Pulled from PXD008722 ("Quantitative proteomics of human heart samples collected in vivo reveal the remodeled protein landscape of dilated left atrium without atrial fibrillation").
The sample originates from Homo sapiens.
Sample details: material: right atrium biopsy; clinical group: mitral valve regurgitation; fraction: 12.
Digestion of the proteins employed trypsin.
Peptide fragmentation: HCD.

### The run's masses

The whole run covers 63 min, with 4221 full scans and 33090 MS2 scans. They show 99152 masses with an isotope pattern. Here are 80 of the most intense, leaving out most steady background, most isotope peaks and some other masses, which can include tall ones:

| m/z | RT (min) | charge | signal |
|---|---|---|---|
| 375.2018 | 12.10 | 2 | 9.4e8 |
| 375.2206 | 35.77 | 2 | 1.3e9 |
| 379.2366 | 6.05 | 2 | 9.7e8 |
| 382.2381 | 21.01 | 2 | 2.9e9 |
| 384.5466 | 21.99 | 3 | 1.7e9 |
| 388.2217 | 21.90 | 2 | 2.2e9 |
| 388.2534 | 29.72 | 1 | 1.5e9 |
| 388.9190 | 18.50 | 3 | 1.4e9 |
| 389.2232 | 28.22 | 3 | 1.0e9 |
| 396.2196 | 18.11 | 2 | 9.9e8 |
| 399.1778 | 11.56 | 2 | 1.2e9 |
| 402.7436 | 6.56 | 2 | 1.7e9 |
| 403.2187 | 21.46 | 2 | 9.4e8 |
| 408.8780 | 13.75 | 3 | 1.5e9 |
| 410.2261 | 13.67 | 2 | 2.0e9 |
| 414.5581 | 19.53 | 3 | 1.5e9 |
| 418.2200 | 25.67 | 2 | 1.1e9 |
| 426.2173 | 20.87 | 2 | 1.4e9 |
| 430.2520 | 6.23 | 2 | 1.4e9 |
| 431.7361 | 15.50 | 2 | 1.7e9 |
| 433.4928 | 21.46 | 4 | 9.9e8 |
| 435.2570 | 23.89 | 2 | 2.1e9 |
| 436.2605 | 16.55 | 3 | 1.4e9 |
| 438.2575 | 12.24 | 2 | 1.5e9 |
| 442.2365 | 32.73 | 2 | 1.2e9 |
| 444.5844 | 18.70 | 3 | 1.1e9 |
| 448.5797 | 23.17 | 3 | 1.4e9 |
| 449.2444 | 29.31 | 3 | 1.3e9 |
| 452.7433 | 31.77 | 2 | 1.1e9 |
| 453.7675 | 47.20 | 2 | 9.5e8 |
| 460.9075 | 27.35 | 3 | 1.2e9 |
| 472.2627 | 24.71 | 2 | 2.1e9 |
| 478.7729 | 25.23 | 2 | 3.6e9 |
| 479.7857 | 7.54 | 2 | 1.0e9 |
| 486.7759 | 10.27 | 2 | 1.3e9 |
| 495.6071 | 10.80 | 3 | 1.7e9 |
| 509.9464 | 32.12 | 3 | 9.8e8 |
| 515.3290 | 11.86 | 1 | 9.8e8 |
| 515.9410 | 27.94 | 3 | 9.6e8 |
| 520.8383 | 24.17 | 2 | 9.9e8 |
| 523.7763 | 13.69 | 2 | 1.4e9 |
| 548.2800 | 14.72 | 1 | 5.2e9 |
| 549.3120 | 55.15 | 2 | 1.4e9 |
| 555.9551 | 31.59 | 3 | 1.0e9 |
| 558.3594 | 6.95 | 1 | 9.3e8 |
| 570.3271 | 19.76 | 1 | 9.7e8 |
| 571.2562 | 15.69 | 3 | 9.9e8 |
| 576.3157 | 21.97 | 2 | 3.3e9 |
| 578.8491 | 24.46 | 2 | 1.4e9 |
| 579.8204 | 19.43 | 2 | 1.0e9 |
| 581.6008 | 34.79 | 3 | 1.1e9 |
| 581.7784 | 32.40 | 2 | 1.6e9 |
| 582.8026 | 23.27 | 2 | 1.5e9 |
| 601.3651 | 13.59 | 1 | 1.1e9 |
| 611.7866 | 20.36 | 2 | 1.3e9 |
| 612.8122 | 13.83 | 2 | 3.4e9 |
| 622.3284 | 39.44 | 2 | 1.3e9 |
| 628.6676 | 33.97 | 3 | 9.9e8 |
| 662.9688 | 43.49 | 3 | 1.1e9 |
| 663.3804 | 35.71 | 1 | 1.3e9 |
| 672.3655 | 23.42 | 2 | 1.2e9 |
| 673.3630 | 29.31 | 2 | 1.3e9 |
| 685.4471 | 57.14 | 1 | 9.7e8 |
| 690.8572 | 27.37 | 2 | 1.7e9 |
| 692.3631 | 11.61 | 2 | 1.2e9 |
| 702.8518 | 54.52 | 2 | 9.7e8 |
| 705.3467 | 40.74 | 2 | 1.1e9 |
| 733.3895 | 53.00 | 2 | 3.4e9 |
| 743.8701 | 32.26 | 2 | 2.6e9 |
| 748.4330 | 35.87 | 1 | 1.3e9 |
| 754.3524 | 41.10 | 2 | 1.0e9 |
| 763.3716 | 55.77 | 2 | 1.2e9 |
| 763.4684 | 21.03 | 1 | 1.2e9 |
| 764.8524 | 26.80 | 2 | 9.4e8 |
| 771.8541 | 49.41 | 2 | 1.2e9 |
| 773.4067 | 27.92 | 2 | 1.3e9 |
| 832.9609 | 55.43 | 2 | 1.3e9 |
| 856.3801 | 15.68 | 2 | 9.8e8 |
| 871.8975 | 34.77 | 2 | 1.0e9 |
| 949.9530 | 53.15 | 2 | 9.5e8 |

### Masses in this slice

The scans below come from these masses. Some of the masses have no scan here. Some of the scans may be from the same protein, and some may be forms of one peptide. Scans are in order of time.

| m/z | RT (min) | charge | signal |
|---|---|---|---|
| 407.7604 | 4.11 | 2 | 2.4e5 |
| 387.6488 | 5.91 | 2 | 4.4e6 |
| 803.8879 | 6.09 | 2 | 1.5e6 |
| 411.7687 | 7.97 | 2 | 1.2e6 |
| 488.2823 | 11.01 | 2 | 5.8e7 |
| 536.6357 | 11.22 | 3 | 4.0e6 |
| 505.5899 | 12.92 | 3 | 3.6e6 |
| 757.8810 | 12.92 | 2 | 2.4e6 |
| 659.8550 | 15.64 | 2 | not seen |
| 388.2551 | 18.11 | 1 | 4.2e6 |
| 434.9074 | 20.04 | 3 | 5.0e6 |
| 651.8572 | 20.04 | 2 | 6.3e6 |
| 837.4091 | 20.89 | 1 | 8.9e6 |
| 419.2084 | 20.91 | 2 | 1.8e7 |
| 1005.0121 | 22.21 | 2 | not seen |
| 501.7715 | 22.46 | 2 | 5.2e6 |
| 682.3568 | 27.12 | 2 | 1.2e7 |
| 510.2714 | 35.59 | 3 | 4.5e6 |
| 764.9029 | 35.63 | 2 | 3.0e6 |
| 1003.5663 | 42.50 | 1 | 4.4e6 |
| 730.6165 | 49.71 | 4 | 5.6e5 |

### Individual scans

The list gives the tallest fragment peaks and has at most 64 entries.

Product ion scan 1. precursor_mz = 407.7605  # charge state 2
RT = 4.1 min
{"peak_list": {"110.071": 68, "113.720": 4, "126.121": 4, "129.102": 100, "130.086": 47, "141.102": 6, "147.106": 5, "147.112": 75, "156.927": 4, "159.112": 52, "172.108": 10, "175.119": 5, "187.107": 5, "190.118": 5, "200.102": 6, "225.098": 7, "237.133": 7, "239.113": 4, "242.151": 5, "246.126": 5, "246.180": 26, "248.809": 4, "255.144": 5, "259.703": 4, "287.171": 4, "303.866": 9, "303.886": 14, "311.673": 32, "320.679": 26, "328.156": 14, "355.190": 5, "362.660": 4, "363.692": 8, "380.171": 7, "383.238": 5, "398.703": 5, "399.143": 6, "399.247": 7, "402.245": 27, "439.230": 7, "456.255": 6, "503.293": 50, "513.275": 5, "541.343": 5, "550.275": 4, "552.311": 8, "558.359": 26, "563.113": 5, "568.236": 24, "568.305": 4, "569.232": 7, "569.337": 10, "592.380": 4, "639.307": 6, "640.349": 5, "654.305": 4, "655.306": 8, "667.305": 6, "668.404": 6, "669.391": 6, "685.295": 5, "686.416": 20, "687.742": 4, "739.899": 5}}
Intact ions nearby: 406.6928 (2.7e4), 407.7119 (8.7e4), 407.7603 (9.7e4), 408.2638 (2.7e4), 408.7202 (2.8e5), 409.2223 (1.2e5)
Explained peaks: {"y1 +K": 147.112, "y2 +V": 246.180, "y5 +AQI": 558.359, "y6 +Q": 686.416, "b4": 456.255, "b5 +I": 569.337, "b6 +V": 668.404, "y1-H2O": 129.102, "y1-NH3": 130.086, "y6-NH3": 669.391, "b4-NH3": 439.230, "b5-NH3": 552.311, "a5": 541.343, "p-NH3(2+)": 399.247}
Peptide: KQAQIVK [strong, 95%]

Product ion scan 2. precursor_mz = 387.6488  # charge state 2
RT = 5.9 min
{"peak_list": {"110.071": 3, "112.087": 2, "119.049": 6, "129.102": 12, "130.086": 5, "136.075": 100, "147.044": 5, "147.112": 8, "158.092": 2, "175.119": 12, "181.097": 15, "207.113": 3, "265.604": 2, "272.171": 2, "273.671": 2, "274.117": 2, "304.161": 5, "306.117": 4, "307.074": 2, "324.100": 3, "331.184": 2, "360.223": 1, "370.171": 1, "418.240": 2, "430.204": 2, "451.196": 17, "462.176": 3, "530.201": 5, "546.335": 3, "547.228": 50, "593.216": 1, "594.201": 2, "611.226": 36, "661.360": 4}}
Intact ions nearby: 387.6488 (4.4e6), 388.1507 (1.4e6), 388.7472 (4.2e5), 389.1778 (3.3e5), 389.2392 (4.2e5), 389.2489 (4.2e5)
Explained peaks: nothing assigned
Peptide: unassigned

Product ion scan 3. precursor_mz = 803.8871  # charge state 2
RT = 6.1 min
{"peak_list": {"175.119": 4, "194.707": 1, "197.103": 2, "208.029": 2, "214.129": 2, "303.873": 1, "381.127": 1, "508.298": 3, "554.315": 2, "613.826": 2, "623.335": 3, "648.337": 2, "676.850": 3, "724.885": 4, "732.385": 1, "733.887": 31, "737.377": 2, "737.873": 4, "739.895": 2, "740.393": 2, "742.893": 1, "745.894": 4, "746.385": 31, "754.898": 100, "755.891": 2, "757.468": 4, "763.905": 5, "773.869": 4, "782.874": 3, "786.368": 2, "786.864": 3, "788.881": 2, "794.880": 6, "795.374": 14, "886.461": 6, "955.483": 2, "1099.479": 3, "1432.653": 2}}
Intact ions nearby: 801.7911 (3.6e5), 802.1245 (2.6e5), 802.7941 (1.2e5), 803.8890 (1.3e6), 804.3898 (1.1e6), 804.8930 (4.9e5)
Explained peaks: {"y1 +R": 175.119, "y4 +PHV": 508.298, "y8": 886.461, "b2 +GR": 214.129, "b5 +SPR": 554.315, "b10": 1099.479, "b13 +PHV": 1432.653, "y9-H3PO4": 955.483, "y12-H3PO4(2+)": 648.337, "b2-NH3": 197.103, "b6-H3PO4": 623.335, "p-H3PO4(2+)": 754.898, "p-H2O(2+)": 794.880, "p-NH3(2+)": 795.374}
Peptide: GRSPRS[Phospho]PSGHPHVR [weak, 45%]; alternatively GRS[Phospho]PRSPSGHPHVR [very weak, 25%]

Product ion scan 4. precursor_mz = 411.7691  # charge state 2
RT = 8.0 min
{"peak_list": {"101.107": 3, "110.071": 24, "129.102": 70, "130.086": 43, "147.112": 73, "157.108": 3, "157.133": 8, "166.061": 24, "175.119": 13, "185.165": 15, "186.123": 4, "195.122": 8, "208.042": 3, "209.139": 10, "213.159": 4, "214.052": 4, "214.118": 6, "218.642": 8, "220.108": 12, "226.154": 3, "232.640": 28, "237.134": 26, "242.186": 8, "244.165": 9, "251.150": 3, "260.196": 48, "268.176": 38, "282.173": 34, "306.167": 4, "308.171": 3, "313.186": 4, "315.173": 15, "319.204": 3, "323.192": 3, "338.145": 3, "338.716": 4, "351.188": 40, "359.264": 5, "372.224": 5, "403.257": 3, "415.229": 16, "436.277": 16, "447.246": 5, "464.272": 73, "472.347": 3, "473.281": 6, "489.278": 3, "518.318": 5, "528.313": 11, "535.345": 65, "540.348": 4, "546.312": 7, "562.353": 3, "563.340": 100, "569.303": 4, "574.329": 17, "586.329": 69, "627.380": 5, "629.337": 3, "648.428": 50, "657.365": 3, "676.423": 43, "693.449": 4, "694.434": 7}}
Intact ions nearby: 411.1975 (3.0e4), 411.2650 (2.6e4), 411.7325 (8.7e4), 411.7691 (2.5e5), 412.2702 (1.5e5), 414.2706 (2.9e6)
Explained peaks: {"y1 +K": 147.112, "y2 +I": 260.196, "y3 +V": 359.264, "y4 +L": 472.347, "b3 +RGH": 351.188, "b4 +L": 464.272, "b4(2+)": 232.640, "b5 +V": 563.340, "b5(2+)": 282.173, "b6 +I": 676.423, "b6(2+)": 338.716, "y1-H2O": 129.102, "y1-NH3": 130.086, "y2-H2O": 242.186, "b4-NH3": 447.246, "b5-NH3": 546.312, "a3": 323.192, "a4": 436.277, "a5": 535.345, "a6": 648.428, "p-NH3(2+)": 403.257, "int LV-CO": 185.165, "int LV": 213.159, "int HL": 251.150, "int GHL": 308.171, "imm K": 101.107, "imm H": 110.071}
Peptide: RGHLVIK [weak, 60%]; alternatively RGHLVLK [very weak, 35%]

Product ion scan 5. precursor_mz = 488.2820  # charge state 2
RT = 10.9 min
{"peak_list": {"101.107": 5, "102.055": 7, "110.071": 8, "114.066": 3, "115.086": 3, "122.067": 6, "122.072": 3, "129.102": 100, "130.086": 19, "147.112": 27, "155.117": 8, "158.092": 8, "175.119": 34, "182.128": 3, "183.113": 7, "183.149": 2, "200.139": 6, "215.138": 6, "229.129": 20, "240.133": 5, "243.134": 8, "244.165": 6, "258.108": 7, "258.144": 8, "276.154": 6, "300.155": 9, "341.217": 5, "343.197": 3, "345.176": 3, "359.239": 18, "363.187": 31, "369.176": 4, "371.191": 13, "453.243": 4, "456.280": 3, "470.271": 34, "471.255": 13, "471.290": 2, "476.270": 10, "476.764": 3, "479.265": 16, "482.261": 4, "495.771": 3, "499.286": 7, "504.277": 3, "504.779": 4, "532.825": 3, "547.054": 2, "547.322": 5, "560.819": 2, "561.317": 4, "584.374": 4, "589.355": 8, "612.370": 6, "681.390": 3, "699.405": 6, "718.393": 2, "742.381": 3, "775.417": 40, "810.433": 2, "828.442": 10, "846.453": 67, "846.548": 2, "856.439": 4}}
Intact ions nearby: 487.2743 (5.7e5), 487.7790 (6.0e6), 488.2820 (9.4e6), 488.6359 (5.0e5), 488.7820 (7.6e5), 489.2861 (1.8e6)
Explained peaks: {"y1 +K": 147.112, "y2 +E": 276.154, "y3 +S": 363.187, "y4 +I": 476.270, "y5 +L": 589.355, "y6 +E": 718.393, "y7 +G": 775.417, "y8 +A": 846.453, "b2 +KA": 200.139, "b5 +GEL": 499.286, "b6 +I": 612.370, "b7 +S": 699.405, "b8 +E": 828.442, "y1-H2O": 129.102, "y1-NH3": 130.086, "y2-H2O": 258.144, "y3-H2O": 345.176, "b2-H2O": 182.128, "b2-NH3": 183.113, "b3-NH3": 240.133, "b4-NH3": 369.176, "b5-NH3": 482.261, "b7-H2O": 681.390, "b8-H2O": 810.433, "a1": 101.107, "a5": 471.290, "a6": 584.374, "p-NH3(2+)": 479.265, "int EL-CO": 215.138, "int EL": 243.134, "int AGE": 258.108, "int GEL": 300.155, "int AGEL": 371.191, "imm E": 102.055}
Peptide: KAGELISEK via the M+1 peak [very strong, 98%]

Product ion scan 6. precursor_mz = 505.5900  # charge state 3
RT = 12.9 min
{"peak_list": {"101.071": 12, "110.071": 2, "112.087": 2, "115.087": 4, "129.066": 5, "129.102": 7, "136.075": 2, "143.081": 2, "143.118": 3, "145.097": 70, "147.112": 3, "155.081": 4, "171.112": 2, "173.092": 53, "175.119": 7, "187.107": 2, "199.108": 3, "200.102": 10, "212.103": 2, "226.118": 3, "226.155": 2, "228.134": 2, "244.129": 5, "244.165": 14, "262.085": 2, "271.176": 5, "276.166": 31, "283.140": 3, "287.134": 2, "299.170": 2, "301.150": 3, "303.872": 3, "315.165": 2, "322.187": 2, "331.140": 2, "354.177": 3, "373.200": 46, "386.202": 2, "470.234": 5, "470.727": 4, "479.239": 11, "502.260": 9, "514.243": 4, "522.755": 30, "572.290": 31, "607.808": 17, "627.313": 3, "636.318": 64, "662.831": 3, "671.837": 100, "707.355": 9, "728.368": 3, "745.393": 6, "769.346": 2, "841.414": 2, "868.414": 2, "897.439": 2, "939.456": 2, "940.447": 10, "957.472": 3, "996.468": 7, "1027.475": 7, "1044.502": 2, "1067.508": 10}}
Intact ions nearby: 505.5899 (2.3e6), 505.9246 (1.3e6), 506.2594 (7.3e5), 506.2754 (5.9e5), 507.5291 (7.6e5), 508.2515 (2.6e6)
Explained peaks: {"y1 +R": 175.119, "y2 +T": 276.166, "y4 +PE": 502.260, "y6 +SR": 745.393, "y6(2+)": 373.200, "y8 +PD": 957.472, "y8(2+)": 479.239, "y9 +S": 1044.502, "y9(2+)": 522.755, "y10(2+) +V": 572.290, "y11(2+) +A": 607.808, "y12(2+) +G": 636.318, "y13(2+) +A": 671.837, "y14(2+) +A": 707.355, "b2 +TA": 173.092, "b3 +A": 244.129, "b4 +G": 301.150, "y6-NH3": 728.368, "y8-H2O": 939.456, "y8-NH3": 940.447, "y8-H2O(2+)": 470.234, "y8-NH3(2+)": 470.727, "y9-NH3": 1027.475, "y9-NH3(2+)": 514.243, "y12-H2O(2+)": 627.313, "y13-H2O(2+)": 662.831, "b2-H2O": 155.081, "b3-H2O": 226.118, "b4-H2O": 283.140, "b5-H2O": 354.177, "b11-NH3": 996.468, "a2": 145.097, "int AG-CO": 101.071, "int AA-CO": 115.087, "int AG": 129.066, "int AA": 143.081, "int AV-CO": 143.118, "int AV": 171.112, "int VS": 187.107, "int AAG": 200.102, "int GAV": 228.134, "int AGAV": 299.170, "int GAVS": 315.165, "imm R-NH3": 112.087}
Peptide: TAAGAVSPDSRPETR [very strong, 99%]

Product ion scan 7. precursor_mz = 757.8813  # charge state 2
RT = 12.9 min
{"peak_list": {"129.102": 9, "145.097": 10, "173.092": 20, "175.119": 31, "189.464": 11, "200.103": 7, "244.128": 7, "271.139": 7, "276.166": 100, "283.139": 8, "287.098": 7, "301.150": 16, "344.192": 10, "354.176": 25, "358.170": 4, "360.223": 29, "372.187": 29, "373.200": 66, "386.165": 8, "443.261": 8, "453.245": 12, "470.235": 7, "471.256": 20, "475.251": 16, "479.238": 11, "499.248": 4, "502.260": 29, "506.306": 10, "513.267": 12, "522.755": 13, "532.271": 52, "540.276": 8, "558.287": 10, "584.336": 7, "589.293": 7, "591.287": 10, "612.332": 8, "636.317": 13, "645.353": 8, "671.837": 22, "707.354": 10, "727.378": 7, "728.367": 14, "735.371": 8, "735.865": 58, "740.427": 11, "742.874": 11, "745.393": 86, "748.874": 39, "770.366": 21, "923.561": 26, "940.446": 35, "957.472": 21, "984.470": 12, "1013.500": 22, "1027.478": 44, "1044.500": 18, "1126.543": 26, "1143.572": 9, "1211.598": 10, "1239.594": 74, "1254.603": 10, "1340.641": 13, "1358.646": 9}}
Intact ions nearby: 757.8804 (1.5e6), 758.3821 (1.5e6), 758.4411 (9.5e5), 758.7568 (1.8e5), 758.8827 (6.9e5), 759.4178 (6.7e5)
Same neutral mass as scan 6, in a different charge state and at about the same time. Shared peaks include that scan's y6, y8, y8(2+), y9, y9(2+), y12(2+), y13(2+) and y14(2+).
Explained peaks: {"y1 +R": 175.119, "y2 +T": 276.166, "y4 +PE": 502.260, "y6 +SR": 745.393, "y8 +PD": 957.472, "y8(2+)": 479.238, "y9 +S": 1044.500, "y9(2+)": 522.755, "y10 +V": 1143.572, "y12(2+) +GA": 636.317, "y13(2+) +A": 671.837, "y14(2+) +A": 707.354, "b2 +TA": 173.092, "b3 +A": 244.128, "b4 +G": 301.150, "b5 +A": 372.187, "b6 +V": 471.256, "b7 +S": 558.287, "b9 +PD": 770.366, "b11 +SR": 1013.500, "b13 +PE": 1239.594, "b14 +T": 1340.641, "y6-H2O": 727.378, "y6-NH3": 728.367, "y8-NH3": 940.446, "y8-H2O(2+)": 470.235, "y9-NH3": 1027.478, "y10-NH3": 1126.543, "y12-NH3": 1254.603, "b4-H2O": 283.139, "b5-H2O": 354.176, "b6-H2O": 453.245, "b7-H2O": 540.276, "a2": 145.097, "a5": 344.192, "a6": 443.261, "a13": 1211.598, "p-H2O(2+)": 748.874, "int AAG": 200.103, "int AAGA": 271.139}
Peptide: TAAGAVSPDSRPETR [very strong, 99%]

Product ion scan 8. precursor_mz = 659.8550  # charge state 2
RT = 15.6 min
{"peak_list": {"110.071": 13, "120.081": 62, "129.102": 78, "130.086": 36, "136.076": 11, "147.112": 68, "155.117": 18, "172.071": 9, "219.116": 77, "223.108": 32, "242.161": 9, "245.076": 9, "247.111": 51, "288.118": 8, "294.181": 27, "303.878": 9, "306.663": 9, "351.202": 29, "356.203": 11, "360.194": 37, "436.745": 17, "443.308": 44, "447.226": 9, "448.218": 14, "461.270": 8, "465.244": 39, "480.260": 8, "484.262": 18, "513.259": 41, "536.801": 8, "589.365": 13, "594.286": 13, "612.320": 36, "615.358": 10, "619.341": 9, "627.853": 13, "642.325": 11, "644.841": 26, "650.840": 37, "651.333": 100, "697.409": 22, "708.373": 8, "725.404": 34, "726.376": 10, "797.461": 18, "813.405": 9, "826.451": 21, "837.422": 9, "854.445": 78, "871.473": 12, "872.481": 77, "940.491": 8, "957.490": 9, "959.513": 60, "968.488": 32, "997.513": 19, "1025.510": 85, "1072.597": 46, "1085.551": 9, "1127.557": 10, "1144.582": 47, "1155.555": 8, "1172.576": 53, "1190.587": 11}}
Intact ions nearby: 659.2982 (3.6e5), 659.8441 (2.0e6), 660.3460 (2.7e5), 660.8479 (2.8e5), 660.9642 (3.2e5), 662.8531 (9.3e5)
Explained peaks: {"y1 +K": 147.112, "y4 +TNV": 461.270, "y5 +K": 589.365, "y8 +PAD": 872.481, "y8(2+)": 436.745, "y9 +S": 959.513, "y9(2+)": 480.260, "y10 +L": 1072.597, "y10(2+)": 536.801, "b2 +M[Oxidation]V": 247.111, "b3 +L": 360.194, "b4 +S": 447.226, "y1-H2O": 129.102, "y1-NH3": 130.086, "a2": 219.116, "p-CH4SO(2+)": 627.853}
Peptide: M[Oxidation]VLSPADKTNVK [very strong, 99%]

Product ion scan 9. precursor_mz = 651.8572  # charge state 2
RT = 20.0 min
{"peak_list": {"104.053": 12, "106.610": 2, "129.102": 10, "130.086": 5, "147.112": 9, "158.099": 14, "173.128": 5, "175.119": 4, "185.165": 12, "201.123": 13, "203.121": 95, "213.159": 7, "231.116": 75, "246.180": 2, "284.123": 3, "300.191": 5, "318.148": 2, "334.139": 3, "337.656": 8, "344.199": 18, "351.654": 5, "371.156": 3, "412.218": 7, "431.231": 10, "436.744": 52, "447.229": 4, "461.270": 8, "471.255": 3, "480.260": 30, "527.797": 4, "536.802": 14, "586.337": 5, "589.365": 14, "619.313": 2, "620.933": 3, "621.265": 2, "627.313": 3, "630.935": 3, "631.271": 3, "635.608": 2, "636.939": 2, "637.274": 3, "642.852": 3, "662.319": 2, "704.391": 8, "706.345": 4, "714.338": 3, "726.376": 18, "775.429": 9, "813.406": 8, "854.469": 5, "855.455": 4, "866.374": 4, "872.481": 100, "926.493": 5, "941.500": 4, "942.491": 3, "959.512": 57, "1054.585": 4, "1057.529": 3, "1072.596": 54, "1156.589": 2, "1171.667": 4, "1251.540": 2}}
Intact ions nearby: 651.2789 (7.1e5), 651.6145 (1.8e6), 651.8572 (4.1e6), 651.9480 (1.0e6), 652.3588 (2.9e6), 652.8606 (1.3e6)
Compared with scan 8, this peptide measures about 16.00 Da lighter. The peaks in common include scan 8's y4, y5, y8, y8(2+), y9, y9(2+), y10 and y10(2+). Shifted by that mass: that scan's b2 to 231.116, b3 to 344.199, b4 to 431.231.
Explained peaks: {"y1 +K": 147.112, "y2 +V": 246.180, "y4 +TN": 461.270, "y5 +K": 589.365, "y6 +D": 704.391, "y7 +A": 775.429, "y8 +P": 872.481, "y8(2+)": 436.744, "y9 +S": 959.512, "y9(2+)": 480.260, "y10 +L": 1072.596, "y10(2+)": 536.802, "y11 +V": 1171.667, "y11(2+)": 586.337, "b2 +MV": 231.116, "b3 +L": 344.199, "b4 +S": 431.231, "b10": 1057.529, "y1-H2O": 129.102, "y1-NH3": 130.086, "y8-H2O": 854.469, "y8-NH3": 855.455, "y9-H2O": 941.500, "y9-NH3": 942.491, "y9-H2O(2+)": 471.255, "y10-H2O": 1054.585, "y10-H2O(2+)": 527.797, "a2": 203.121, "p-H2O(2+)": 642.852, "int LS-CO": 173.128, "int VL-CO": 185.165, "int LS": 201.123, "int VL": 213.159, "int PAD": 284.123, "int VLS": 300.191, "int SPAD": 371.156, "int PADK": 412.218, "imm M": 104.053}
Peptide: MVLSPADKTNVK [very strong, 99%]

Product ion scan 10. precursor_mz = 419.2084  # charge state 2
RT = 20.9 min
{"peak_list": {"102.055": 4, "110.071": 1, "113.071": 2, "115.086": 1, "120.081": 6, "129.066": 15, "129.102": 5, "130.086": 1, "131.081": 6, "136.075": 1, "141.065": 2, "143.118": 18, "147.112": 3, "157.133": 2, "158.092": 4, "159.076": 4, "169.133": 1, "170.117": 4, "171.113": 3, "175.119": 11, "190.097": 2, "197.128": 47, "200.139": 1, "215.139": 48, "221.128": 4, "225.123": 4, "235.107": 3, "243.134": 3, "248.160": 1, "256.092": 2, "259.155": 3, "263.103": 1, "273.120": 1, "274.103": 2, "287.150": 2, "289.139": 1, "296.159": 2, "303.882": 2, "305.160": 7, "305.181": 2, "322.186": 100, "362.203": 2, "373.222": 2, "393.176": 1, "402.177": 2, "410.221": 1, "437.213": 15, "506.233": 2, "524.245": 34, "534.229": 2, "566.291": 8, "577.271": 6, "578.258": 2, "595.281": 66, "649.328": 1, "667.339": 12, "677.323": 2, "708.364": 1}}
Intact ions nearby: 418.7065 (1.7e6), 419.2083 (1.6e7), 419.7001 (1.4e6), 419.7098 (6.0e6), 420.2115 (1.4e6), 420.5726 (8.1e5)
Explained peaks: {"y1 +R": 175.119, "y2 +F": 322.186, "y3 +D": 437.213, "y4 +S": 524.245, "y5 +A": 595.281, "y6 +I": 708.364, "b2 +EI": 243.134, "y1-NH3": 158.092, "y2-NH3": 305.160, "y4-H2O": 506.233, "y5-H2O": 577.271, "y5-NH3": 578.258, "y5-H2O(2+)": 289.139, "b2-H2O": 225.123, "b3-H2O": 296.159, "a1": 102.055, "a2": 215.139, "int AS-CO": 131.081, "int AS-H2O": 141.065, "int AS": 159.076, "int DF-CO": 235.107, "int ASD-H2O": 256.092, "int DF": 263.103, "int ASD": 274.103, "imm F": 120.081}
Peptide: EIASDFR [very strong, 99%]

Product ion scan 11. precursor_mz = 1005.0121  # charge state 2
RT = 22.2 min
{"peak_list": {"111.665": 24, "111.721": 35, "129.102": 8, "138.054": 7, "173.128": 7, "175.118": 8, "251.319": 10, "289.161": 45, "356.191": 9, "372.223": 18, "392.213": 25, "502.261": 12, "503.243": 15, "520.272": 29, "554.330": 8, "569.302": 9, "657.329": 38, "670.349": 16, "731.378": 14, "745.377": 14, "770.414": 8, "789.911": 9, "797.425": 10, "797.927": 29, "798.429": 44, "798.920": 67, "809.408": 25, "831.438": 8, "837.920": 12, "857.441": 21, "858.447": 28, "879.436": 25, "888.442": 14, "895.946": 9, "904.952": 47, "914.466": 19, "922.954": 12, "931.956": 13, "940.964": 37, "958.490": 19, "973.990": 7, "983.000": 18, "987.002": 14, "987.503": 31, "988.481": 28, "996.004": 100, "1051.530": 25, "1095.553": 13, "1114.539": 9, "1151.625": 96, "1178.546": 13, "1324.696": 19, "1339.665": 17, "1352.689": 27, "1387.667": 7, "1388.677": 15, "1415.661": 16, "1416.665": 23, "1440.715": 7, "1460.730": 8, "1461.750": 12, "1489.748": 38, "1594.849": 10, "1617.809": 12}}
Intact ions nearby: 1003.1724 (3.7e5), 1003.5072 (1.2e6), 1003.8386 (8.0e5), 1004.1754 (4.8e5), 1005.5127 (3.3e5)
Explained peaks: {"y4": 392.213, "y5 +Q": 520.272, "y6 +H": 657.329, "y7 +L": 770.414, "y8 +S": 857.441, "y9 +T": 958.490, "y10 +H": 1095.553, "y12 +PF": 1339.665, "y13 +T": 1440.715, "y14(2+) +R": 798.920, "y16(2+) +PD": 904.952, "b5": 569.302, "b6 +T": 670.349, "b8 +PF": 914.466, "b9 +H": 1051.530, "b12 +TSL": 1352.689, "b13 +H": 1489.748, "b13(2+)": 745.377, "b14 +Q": 1617.809, "b14(2+)": 809.408, "b15(2+) +G": 837.920, "b16(2+) +T": 888.442, "b17(2+) +S": 931.956, "y1-H2O": 129.102, "y5-H2O": 502.261, "y5-NH3": 503.243, "y14-H2O(2+)": 789.911, "y16-H2O(2+)": 895.946, "b16-H2O(2+)": 879.436, "b17-H2O(2+)": 922.954, "a2": 173.128, "a12": 1324.696, "a13": 1461.750, "p-H2O(2+)": 996.004}
Peptide: SLPDRTPFHTSLHQGTSK [very strong, 99%]

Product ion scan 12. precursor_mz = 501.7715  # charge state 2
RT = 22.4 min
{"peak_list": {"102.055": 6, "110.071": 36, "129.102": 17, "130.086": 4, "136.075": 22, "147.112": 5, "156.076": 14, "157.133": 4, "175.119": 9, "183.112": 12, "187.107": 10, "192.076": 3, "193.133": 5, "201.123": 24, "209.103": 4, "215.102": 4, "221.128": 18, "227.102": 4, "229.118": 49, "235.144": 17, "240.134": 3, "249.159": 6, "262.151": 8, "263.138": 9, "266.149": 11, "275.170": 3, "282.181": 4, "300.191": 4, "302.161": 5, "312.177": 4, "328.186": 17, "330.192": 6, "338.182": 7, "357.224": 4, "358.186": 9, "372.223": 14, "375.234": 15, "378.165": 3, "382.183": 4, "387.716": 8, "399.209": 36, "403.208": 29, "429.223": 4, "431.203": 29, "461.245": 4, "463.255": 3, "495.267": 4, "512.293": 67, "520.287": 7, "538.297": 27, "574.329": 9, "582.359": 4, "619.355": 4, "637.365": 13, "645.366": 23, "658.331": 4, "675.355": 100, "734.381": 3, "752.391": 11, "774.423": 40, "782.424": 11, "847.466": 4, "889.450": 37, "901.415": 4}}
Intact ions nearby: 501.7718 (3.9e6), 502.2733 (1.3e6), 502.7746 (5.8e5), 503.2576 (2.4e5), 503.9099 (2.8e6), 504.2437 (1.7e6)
Explained peaks: {"y1 +H": 156.076, "y2 +R": 312.177, "y3 +S": 399.209, "y4 +I": 512.293, "y5 +Y": 675.355, "y5(2+)": 338.182, "y6 +V": 774.423, "y6(2+)": 387.716, "y7 +D": 889.450, "b2 +LD": 229.118, "b3 +V": 328.186, "b7": 847.466, "y3-NH3": 382.183, "y4-NH3": 495.267, "y5-NH3": 658.331, "a2": 201.123, "a3": 300.191, "int DV-CO": 187.107, "int DV": 215.102, "int VY-CO": 235.144, "int VY": 263.138, "int ISR": 357.224, "int DVY": 378.165, "int VYIS": 463.255, "int YISR": 520.287, "imm H": 110.071, "imm Y": 136.075}
Peptide: LDVYISRH [very strong, 99%]

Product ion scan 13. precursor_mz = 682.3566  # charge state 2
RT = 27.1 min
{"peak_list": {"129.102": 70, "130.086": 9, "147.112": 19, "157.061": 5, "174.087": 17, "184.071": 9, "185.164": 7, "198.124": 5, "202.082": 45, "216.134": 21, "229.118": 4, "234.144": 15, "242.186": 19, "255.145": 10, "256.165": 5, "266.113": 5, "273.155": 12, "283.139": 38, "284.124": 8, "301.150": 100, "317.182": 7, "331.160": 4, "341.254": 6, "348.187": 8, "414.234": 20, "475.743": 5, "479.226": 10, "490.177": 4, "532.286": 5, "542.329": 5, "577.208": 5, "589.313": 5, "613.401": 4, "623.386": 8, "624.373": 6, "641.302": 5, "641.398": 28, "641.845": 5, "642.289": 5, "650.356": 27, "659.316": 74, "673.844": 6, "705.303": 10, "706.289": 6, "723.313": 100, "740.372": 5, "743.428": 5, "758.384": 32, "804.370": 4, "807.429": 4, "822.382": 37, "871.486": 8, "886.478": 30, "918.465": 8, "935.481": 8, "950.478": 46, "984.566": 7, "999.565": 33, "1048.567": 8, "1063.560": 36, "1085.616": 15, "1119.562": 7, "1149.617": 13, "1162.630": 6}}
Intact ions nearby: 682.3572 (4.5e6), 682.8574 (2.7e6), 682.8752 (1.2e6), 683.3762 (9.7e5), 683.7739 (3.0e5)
Explained peaks: {"y1 +K": 147.112, "y2 +S": 234.144, "y3 +N": 348.187, "y4 +M": 479.226, "y6 +PM[Oxidation]": 723.313, "y7 +V": 822.382, "y8 +K": 950.478, "y8(2+)": 475.743, "y9 +I": 1063.560, "y9(2+)": 532.286, "y10 +V": 1162.630, "b2 +NS": 202.082, "b3 +V": 301.150, "b4 +I": 414.234, "b5 +K": 542.329, "b6 +V": 641.398, "y1-H2O": 129.102, "y1-NH3": 130.086, "y2-H2O": 216.134, "y3-NH3": 331.160, "y6-CH4SO": 659.316, "y6-H2O": 705.303, "y6-NH3": 706.289, "y7-CH4SO": 758.384, "y7-H2O": 804.370, "y8-CH4SO": 886.478, "y9-CH4SO": 999.565, "b2-H2O": 184.071, "b3-H2O": 283.139, "b3-NH3": 284.124, "b6-H2O": 623.386, "b6-NH3": 624.373, "a2": 174.087, "a3": 273.155, "a6": 613.401, "p-CH4SO(2+)": 650.356, "p-NH3(2+)": 673.844, "int IK": 242.186, "int VIK": 341.254, "int PM[Oxidation]MN": 490.177, "int PM[Oxidation]MNS": 577.208}
Peptide: NSVIKVPM[Oxidation]MNSK [strong, 85%]; alternatively NSVIKVPMM[Oxidation]NSK [very weak, 10%]

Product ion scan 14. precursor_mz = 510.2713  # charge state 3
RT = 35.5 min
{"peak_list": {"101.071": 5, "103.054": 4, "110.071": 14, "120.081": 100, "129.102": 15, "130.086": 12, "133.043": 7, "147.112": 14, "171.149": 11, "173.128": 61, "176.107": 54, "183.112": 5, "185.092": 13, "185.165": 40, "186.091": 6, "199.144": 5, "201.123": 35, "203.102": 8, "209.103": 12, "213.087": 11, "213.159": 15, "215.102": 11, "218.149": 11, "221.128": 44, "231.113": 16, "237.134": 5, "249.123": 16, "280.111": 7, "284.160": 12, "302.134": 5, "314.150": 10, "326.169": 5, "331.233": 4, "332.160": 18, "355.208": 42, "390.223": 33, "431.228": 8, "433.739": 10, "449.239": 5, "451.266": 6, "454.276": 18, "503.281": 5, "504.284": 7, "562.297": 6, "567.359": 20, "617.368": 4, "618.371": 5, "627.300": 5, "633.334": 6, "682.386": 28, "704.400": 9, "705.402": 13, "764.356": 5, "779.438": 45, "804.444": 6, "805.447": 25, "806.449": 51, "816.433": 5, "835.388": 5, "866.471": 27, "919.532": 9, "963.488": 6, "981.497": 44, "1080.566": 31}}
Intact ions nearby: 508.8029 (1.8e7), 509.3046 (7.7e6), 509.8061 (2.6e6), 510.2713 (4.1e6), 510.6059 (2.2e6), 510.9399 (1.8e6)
Explained peaks: {"y1 +K": 147.112, "y2 +A": 218.149, "y3 +H": 355.208, "y4 +V": 454.276, "y5 +L": 567.359, "y6 +D": 682.386, "y7 +P": 779.438, "y7(2+)": 390.223, "y8 +S": 866.471, "y8(2+)": 433.739, "y9 +D": 981.497, "y10 +V": 1080.566, "b2 +FT": 249.123, "b4 +TV": 449.239, "y1-H2O": 129.102, "y1-NH3": 130.086, "y2-NH3": 201.123, "y9-H2O": 963.488, "b2-H2O": 231.113, "b3-H2O": 332.160, "b4-H2O": 431.228, "a2": 221.128, "int VV-CO": 171.149, "int SP": 185.092, "int LV-CO": 185.165, "int VV": 199.144, "int TT": 203.102, "int HA": 209.103, "int PD": 213.087, "int LV": 213.159, "int VD": 215.102, "int VH": 237.134, "int VDS": 302.134, "int PDL": 326.169, "int PDLVH": 562.297, "int PDLVHA": 633.334, "imm H": 110.071, "imm F": 120.081}
Peptide: FTTVVDSPDLVHAK [very strong, 99%]

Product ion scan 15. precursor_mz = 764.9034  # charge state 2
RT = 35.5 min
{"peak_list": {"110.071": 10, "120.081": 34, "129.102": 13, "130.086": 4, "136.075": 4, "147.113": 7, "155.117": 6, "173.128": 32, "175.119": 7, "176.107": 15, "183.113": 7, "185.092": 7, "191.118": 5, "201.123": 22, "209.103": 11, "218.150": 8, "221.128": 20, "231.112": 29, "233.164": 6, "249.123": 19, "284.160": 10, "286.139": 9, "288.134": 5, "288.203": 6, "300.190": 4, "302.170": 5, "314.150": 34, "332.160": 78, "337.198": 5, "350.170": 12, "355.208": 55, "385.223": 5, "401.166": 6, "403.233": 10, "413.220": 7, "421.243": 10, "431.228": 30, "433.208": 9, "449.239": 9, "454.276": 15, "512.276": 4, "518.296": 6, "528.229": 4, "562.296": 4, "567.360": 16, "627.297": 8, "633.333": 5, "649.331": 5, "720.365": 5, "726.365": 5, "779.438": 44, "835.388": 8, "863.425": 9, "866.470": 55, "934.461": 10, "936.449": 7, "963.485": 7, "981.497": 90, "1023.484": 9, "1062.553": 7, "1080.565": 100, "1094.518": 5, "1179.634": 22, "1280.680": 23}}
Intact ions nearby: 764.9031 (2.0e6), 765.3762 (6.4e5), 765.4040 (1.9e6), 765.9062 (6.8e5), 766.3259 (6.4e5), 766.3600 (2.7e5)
Same neutral mass as scan 14, in a different charge state and at about the same time. Shared peaks include that scan's y2, y3, y4, y5, y7, y8, y9 and y10.
Explained peaks: {"y1 +K": 147.113, "y2 +A": 218.150, "y3 +H": 355.208, "y4 +V": 454.276, "y5 +L": 567.360, "y7 +PD": 779.438, "y8 +S": 866.470, "y9 +D": 981.497, "y10 +V": 1080.565, "y11 +V": 1179.634, "y12 +T": 1280.680, "b2 +FT": 249.123, "b3 +T": 350.170, "b4 +V": 449.239, "y1-H2O": 129.102, "y1-NH3": 130.086, "y2-NH3": 201.123, "y3-H2O": 337.198, "y9-H2O": 963.485, "y10-H2O": 1062.553, "b2-H2O": 231.112, "b3-H2O": 332.160, "b4-H2O": 431.228, "a2": 221.128, "a4": 421.243, "int SP": 185.092, "int HA": 209.103, "int TTV-H2O": 284.160, "int TVV": 300.190, "int TTV": 302.170, "int PDLVH": 562.296, "int PDLVHA": 633.333, "imm H": 110.071, "imm F": 120.081}
Peptide: FTTVVDSPDLVHAK [very strong, 99%]

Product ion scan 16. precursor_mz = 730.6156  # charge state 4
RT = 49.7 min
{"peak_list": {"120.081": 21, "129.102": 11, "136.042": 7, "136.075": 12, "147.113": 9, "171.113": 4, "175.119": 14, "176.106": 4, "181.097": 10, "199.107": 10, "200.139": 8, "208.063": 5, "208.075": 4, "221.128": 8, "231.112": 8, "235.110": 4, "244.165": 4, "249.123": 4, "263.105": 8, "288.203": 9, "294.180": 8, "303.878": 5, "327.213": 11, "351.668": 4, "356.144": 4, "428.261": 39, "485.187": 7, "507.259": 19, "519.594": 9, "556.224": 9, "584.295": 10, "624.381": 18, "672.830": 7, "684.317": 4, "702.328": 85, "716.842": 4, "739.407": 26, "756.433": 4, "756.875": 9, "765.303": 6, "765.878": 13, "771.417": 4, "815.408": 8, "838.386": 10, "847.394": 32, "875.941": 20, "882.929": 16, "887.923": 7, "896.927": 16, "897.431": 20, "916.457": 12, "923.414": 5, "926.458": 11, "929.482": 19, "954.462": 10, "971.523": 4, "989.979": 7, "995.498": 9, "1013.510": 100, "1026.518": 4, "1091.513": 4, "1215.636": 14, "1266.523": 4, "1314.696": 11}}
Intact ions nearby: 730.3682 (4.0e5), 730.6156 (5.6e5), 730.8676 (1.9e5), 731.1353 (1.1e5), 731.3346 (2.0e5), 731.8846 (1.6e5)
Explained peaks: nothing assigned
Peptide: none found

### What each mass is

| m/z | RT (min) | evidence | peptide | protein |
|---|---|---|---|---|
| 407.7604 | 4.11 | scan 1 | KQAQIVK | TANC1 (or a close relative) |
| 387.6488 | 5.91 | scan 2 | unassigned | - |
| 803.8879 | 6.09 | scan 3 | GRSPRS[Phospho]PSGHPHVR (only a guess) | PALLD, if the peptide is right |
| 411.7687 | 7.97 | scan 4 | RGHLVIK (I or L uncertain) | TANC1 (or a close relative) |
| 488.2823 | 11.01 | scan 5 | KAGELISEK via the M+1 peak | NRAP (or a close relative) |
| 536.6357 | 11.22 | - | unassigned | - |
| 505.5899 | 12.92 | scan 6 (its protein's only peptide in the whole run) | TAAGAVSPDSRPETR | NRAC (rests on one peptide) |
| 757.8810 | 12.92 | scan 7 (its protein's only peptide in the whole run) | TAAGAVSPDSRPETR | NRAC (rests on one peptide) |
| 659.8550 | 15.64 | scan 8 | M[Oxidation]VLSPADKTNVK | HBA1 (or a close relative) |
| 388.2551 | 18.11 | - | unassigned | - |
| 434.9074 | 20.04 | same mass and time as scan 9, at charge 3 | MVLSPADKTNVK | HBA1 (or a close relative) |
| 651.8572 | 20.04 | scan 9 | MVLSPADKTNVK | HBA1 (or a close relative) |
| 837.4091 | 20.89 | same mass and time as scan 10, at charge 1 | EIASDFR | NRAP |
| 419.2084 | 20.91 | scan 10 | EIASDFR | NRAP |
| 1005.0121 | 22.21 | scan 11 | SLPDRTPFHTSLHQGTSK | DMTN |
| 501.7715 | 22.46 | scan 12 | LDVYISRH | a variant or close relative of PALLD |
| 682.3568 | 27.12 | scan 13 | NSVIKVPM[Oxidation]MNSK (site uncertain) | SERPING1 |
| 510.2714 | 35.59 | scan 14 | FTTVVDSPDLVHAK | NRAP |
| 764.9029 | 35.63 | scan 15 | FTTVVDSPDLVHAK | NRAP |
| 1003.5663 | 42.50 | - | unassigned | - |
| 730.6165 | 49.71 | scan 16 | unassigned | - |

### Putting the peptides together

- Scans 1 and 4: 2 peptides of Protein TANC1 (TANC1, Q9C0D5). These scans cover residues 716-722 and 1529-1535 of its 1861 residues. Each could also come from a close relative.
- Scans 5, 10, 14 and 15: 3 peptides of Nebulin-related-anchoring protein (NRAP, Q86VF7). These scans cover residues 951-959, 1456-1469 and 1544-1550 of its 1730 residues. 1 of the peptides could also come from a close relative.